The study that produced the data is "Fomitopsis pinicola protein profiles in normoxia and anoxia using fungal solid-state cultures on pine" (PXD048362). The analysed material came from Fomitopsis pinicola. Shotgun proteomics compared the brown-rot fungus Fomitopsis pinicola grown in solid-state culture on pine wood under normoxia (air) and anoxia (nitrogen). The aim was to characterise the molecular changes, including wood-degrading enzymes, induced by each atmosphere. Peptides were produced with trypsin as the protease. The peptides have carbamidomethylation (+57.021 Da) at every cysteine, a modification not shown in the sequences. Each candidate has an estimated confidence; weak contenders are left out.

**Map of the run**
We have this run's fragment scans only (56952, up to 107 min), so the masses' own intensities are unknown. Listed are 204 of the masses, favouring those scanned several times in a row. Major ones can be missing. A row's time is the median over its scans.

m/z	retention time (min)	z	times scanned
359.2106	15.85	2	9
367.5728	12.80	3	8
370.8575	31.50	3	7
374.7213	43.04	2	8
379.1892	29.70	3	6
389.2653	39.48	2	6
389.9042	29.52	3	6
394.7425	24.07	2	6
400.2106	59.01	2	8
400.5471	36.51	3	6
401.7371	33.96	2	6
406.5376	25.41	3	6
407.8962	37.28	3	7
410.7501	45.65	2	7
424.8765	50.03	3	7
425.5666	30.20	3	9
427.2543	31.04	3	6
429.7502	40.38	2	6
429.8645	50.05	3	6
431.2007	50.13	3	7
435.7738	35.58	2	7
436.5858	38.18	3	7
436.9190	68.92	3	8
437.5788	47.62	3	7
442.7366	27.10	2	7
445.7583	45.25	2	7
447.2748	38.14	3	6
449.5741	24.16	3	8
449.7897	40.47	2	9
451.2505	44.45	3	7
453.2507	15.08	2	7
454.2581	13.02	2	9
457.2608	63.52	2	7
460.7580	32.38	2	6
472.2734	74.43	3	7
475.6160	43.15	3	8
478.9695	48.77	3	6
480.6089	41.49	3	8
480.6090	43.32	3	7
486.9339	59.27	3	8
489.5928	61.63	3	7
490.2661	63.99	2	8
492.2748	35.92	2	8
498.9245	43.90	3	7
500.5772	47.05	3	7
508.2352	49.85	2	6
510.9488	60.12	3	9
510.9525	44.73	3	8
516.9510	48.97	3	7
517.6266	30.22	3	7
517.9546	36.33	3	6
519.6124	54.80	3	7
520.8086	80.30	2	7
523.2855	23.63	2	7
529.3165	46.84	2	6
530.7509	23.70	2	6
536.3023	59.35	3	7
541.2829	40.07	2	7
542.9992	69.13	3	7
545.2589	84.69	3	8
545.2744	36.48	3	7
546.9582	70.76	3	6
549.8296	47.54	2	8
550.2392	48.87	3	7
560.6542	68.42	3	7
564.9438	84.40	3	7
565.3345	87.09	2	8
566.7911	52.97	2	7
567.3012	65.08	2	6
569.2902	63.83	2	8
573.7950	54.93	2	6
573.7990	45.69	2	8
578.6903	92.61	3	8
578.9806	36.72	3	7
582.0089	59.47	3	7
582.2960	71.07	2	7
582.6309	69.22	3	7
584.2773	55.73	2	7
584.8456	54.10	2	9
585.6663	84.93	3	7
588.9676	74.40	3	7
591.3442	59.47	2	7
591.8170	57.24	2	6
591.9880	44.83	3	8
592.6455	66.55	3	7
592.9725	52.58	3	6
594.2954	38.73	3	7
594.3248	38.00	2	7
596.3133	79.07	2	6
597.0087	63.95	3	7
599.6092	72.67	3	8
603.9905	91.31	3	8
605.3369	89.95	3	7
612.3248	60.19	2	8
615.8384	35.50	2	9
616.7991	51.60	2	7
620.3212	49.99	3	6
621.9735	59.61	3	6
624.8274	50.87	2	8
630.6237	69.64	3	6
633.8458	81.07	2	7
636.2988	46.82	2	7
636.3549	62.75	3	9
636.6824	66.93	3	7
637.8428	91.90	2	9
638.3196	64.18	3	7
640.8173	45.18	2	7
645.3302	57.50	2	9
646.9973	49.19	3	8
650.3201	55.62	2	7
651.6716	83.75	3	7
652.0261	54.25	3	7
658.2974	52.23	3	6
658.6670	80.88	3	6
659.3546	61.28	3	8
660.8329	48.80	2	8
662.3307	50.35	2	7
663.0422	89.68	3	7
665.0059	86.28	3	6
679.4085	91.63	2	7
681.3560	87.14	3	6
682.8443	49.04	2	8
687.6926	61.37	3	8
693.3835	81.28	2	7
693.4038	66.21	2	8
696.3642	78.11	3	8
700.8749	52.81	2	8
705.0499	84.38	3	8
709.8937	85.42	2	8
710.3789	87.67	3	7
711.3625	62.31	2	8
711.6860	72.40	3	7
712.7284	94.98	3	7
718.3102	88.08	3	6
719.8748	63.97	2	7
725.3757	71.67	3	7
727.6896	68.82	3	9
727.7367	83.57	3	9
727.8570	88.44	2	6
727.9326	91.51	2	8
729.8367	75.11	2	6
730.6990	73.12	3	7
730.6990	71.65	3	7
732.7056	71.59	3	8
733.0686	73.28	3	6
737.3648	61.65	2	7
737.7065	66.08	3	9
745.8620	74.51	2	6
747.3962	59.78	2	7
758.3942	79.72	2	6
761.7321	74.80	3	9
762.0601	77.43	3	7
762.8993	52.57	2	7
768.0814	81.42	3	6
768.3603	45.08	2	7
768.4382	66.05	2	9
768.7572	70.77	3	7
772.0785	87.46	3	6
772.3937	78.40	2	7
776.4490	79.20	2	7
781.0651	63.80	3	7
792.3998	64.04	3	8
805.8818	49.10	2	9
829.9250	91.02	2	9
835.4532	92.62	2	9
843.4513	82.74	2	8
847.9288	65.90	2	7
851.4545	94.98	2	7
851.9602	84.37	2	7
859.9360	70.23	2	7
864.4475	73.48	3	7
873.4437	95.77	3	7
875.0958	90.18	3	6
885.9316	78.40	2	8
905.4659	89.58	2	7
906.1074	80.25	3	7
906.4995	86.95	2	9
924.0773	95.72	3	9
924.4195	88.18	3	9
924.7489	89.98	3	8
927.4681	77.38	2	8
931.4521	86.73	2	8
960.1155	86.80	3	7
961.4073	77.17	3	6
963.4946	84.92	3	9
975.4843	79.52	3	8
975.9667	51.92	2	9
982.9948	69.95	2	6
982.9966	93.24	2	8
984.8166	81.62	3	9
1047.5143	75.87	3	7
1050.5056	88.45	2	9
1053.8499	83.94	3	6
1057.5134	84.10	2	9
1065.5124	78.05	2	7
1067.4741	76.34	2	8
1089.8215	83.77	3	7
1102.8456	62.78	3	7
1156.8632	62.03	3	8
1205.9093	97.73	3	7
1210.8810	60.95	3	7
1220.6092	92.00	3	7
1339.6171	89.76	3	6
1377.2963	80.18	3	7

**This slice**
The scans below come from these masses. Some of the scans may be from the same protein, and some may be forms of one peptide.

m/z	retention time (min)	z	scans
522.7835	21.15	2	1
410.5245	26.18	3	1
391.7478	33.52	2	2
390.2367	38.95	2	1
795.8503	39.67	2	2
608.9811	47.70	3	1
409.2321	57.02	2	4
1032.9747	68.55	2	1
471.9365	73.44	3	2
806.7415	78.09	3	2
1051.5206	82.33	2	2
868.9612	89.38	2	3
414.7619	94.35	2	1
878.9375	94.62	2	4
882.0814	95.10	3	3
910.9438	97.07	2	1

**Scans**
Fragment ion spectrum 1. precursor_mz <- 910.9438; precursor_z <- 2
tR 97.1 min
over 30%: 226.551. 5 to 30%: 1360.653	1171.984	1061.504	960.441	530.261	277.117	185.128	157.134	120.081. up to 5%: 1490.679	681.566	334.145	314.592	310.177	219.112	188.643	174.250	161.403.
Match: IAFEGELTDALMGYYK
How sure: 90%
Competing matches: nothing close
Fragment matches: 120.081 [F immonium], 157.134 [a_2], 185.128 [b_2], 310.177 [y_2], 530.261 [y_4], 960.441 [y_8], 1061.504 [y_9], 1360.653 [y_12]

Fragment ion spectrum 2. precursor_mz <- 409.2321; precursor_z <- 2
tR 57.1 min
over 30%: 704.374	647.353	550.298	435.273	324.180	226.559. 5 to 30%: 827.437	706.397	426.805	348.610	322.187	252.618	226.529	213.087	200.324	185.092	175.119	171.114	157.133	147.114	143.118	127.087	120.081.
Match: LGPDIFR
How sure: 99%
Competing matches: nothing close
Fragment matches: 120.081 [F immonium], 143.118 [a_2], 171.114 [b_2], 175.119 [y_1], 185.092 [int. PD-CO], 213.087 [int. PD], 322.187 [y_2], 324.180 [y_5^2], 435.273 [y_3], 550.298 [y_4], 647.353 [y_5], 704.374 [y_6]

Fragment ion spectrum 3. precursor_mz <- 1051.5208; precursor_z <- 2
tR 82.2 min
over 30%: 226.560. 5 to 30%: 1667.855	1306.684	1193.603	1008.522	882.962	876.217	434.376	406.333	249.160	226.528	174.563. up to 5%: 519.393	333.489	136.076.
Match: SYSPPYTLGQPYVNFGVGR
How sure: 90%
Competing matches: nothing close
Fragment matches: 136.076 [Y immonium], 882.962 [y_16^2], 1008.522 [y_9], 1193.603 [y_11], 1306.684 [y_12], 1667.855 [y_15]

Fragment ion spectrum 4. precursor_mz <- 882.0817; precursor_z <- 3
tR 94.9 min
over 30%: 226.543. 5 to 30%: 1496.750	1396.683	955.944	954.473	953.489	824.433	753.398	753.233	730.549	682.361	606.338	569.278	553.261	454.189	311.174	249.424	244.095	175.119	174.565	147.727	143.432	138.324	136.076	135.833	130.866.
Match: EGGIDVYWDNVGGESLEAALDAAHR
How sure: 90%
Competing matches: nothing close
Fragment matches: 136.076 [Y immonium], 175.119 [y_1], 244.095 [b_3], 454.189 [b_5-H2O], 553.261 [b_6-H2O], 569.278 [y_5], 682.361 [y_6], 753.398 [y_7], 824.433 [y_8], 953.489 [y_9], 955.944 [y_18^2], 1396.683 [y_14]

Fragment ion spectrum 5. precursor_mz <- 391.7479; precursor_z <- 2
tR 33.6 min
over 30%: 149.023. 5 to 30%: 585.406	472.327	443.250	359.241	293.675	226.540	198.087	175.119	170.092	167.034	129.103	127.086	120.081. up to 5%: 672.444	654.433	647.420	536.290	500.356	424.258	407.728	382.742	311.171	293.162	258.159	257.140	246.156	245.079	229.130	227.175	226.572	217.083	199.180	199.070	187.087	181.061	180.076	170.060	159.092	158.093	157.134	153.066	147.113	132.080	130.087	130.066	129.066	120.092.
Match: unassigned

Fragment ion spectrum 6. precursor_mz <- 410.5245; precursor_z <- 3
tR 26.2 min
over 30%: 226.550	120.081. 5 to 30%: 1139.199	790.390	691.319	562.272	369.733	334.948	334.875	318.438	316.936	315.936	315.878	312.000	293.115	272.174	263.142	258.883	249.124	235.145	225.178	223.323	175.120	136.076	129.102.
Match: FEYVESHYR
How sure: 85%
Competing matches: nothing close
Fragment matches: 120.081 [F immonium], 136.076 [Y immonium], 175.120 [y_1], 249.124 [a_2], 562.272 [y_4], 691.319 [y_5], 790.390 [y_6]

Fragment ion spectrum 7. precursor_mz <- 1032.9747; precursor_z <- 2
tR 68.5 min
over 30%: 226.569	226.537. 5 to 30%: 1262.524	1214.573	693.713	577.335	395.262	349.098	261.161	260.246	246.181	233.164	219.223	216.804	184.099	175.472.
Match: FIECGMISGYNSEPYAVK
How sure: 60%
Competing matches: nothing close
Fragment matches: 233.164 [a_2], 246.181 [y_2], 261.161 [b_2], 349.098 [int. CGM], 577.335 [y_5], 1214.573 [y_11]

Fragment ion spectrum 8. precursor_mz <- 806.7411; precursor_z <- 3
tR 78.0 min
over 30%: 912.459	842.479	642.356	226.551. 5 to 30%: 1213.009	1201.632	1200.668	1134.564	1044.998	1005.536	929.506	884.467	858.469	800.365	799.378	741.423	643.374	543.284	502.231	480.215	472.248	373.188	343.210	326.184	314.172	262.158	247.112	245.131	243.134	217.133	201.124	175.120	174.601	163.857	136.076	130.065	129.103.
Match: AGDHVYGVLPFQEYTVVAEPAR
How sure: 99%
Competing matches: nothing close
Fragment matches: 136.076 [Y immonium], 175.120 [y_1], 201.124 [int. TV], 217.133 [int. PF-CO], 245.131 [int. PF], 326.184 [y_3-NH3], 343.210 [y_3], 373.188 [int. PFQ], 472.248 [y_4], 480.215 [b_5], 502.231 [int. PFQE], 543.284 [y_5], 642.356 [y_6], 741.423 [y_7], 799.378 [b_8], 842.479 [y_8], 884.467 [a_9], 912.459 [b_9], 1005.536 [y_9], 1134.564 [y_10]

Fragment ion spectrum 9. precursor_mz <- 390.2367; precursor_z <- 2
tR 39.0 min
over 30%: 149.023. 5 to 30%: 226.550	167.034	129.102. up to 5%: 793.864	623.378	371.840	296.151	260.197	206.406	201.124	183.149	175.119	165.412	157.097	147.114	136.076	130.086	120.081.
Match: GVSIYLK
How sure: 90%
Competing matches: nothing close
Fragment matches: 129.102 [a_2], 130.086 [y_1-NH3], 136.076 [Y immonium], 147.114 [y_1], 157.097 [b_2], 260.197 [y_2], 623.378 [y_5]

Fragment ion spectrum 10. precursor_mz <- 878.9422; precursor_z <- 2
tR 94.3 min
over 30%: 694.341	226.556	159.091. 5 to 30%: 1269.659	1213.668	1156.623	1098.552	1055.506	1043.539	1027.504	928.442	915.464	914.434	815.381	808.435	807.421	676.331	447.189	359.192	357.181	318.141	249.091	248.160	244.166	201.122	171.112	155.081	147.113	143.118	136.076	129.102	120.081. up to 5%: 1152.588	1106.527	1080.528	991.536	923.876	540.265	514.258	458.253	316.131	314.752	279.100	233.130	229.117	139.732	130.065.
Match: DLWEGIQEASGIDVPK
How sure: 90%
Competing matches: nothing close
Fragment matches: 129.102 [y_1-H2O], 147.113 [y_1], 159.091 [W immonium], 201.122 [a_2], 229.117 [b_2], 244.166 [y_2], 458.253 [y_4], 915.464 [y_9], 1043.539 [y_10], 1156.623 [y_11]
Likely co-fragmented peptide: AVWSGGQEVLAMAYDTM(ox)IPGYETK/3 at m/z 878.41, with 171.112 [b_2], 248.160 [y_2], 540.265 [y_4], 694.341 [y_6], 807.421 [y_7], 914.434 [b_9], 1055.506 [y_9], 1098.552 [b_11]

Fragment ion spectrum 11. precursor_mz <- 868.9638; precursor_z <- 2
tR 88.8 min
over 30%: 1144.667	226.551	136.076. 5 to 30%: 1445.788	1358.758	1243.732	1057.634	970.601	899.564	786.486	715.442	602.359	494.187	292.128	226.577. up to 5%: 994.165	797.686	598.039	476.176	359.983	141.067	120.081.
Match: AGYSDVSSALALTNVLR
How sure: 99%
Competing matches: nothing close
Fragment matches: 136.076 [Y immonium], 292.128 [b_3], 476.176 [b_5-H2O], 494.187 [b_5], 602.359 [y_5], 715.442 [y_6], 786.486 [y_7], 899.564 [y_8], 970.601 [y_9], 1057.634 [y_10], 1144.667 [y_11], 1243.732 [y_12], 1358.758 [y_13], 1445.788 [y_14]

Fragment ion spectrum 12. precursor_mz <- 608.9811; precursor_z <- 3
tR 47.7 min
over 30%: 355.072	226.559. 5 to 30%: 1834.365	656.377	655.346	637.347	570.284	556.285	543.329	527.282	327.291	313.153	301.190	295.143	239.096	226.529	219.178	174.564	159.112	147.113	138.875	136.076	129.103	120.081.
Match: ALFHSVPAPNTYPEPGK
How sure: 90%
Competing matches: nothing close
Fragment matches: 120.081 [F immonium], 129.103 [y_1-H2O], 136.076 [Y immonium], 147.113 [y_1], 301.190 [y_3], 313.153 [int. PNT], 527.282 [y_5], 556.285 [b_5], 637.347 [b_6-H2O], 655.346 [b_6]

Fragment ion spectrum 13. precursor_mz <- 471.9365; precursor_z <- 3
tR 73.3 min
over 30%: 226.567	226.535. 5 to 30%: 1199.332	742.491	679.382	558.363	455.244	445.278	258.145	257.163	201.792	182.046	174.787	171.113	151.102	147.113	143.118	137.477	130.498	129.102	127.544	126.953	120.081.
Match: GLESVGEAIIAVQK
How sure: 90%
Competing matches: nothing close
Fragment matches: 129.102 [y_1-H2O], 143.118 [a_2], 147.113 [y_1], 171.113 [b_2], 257.163 [y_2-H2O], 258.145 [y_2-NH3], 445.278 [y_4], 558.363 [y_5], 742.491 [y_7]

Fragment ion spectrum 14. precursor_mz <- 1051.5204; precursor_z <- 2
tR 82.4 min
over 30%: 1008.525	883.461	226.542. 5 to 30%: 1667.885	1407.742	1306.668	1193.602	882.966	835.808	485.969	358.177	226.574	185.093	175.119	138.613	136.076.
Same precursor as scan 3 and at about the same time. Recurring here: that scan's y_9, y_11, y_12, y_15 and y_16^2.
Match: SYSPPYTLGQPYVNFGVGR
How sure: 90%
Competing matches: nothing close
Fragment matches: 136.076 [Y immonium], 175.119 [y_1], 358.177 [int. PPY], 882.966 [y_16^2], 883.461 [y_16^2 13C], 1008.525 [y_9], 1193.602 [y_11], 1306.668 [y_12], 1407.742 [y_13], 1667.885 [y_15]

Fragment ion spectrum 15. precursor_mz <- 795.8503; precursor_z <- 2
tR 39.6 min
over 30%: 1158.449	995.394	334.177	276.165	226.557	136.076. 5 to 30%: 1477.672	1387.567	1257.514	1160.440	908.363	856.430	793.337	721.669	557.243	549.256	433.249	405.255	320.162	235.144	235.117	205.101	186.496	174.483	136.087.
Match: LGYVYSDEDSADTR
How sure: 99%
Competing matches: nothing close
Fragment matches: 136.076 [Y immonium], 276.165 [y_2], 320.162 [int. GYV], 334.177 [b_3], 433.249 [b_4], 549.256 [y_5], 793.337 [y_7], 908.363 [y_8], 995.394 [y_9], 1158.449 [y_10], 1257.514 [y_11]

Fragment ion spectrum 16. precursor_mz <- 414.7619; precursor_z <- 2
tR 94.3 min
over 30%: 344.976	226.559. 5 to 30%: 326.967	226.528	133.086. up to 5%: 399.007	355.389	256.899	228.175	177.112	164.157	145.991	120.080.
Match: VKGRVNR
How sure: 60%
Competing matches: nothing close
Fragment matches: 228.175 [b_2]

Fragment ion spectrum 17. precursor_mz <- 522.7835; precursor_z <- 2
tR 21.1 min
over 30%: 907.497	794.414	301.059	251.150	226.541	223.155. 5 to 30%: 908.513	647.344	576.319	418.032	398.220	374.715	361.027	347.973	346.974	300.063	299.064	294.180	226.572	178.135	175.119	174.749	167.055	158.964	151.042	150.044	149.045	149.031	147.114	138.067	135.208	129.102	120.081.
Match: HLFANSVTR
How sure: 99%
Competing matches: nothing close
Fragment matches: 120.081 [F immonium], 175.119 [y_1], 223.155 [a_2], 251.150 [b_2], 398.220 [b_3], 647.344 [y_6], 794.414 [y_7], 907.497 [y_8]

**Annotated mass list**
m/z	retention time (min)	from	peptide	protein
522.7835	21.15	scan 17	HLFANSVTR	Aminopeptidase (S8DMV1)
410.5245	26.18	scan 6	FEYVESHYR	Aminopeptidase (S8DMV1)
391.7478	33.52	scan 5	unknown	-
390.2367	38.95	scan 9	GVSIYLK	Aminopeptidase (S8DMV1)
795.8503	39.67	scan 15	LGYVYSDEDSADTR	Aminopeptidase (S8DMV1)
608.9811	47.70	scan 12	ALFHSVPAPNTYPEPGK	Enoyl reductase (ER) domain-containing protein (S8FD22)
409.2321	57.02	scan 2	LGPDIFR	Enoyl reductase (ER) domain-containing protein (S8FD22)
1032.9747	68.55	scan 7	FIECGMISGYNSEPYAVK (uncertain)	Enoyl reductase (ER) domain-containing protein (S8FD22), if the peptide is right
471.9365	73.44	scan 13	GLESVGEAIIAVQK	Enoyl reductase (ER) domain-containing protein (S8FD22)
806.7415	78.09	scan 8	AGDHVYGVLPFQEYTVVAEPAR	Enoyl reductase (ER) domain-containing protein (S8FD22)
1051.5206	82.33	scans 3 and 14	SYSPPYTLGQPYVNFGVGR	Enoyl reductase (ER) domain-containing protein (S8FD22)
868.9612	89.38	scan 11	AGYSDVSSALALTNVLR	Aminopeptidase (S8DMV1)
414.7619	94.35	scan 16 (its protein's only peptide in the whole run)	VKGRVNR (uncertain)	Uncharacterized protein (A0A165T6A2), if the peptide is right (rests on one peptide)
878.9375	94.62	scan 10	DLWEGIQEASGIDVPK	Aminopeptidase (S8DMV1)
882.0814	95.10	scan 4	EGGIDVYWDNVGGESLEAALDAAHR	Enoyl reductase (ER) domain-containing protein (S8FD22)
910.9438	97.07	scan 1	IAFEGELTDALMGYYK	Aminopeptidase (S8DMV1)

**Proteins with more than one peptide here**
- Scans 1, 6, 9, 10, 11, 15 and 17: 7 peptides of Aminopeptidase (FOMPIDRAFT_1169421, S8DMV1, Fomitopsis schrenkii). These scans cover residues 106-121, 227-235, 440-446, 448-472, 606-622 and 669-682 of its 897 residues.
- Scans 2, 3, 4, 8, 12, 13 and 14: 6 peptides of Enoyl reductase (ER) domain-containing protein (FOMPIDRAFT_1147349, S8FD22, Fomitopsis schrenkii). These scans cover residues 9-25, 70-88, 99-127, 227-251 and 322-335 of its 349 residues. Scan 7 may belong here too.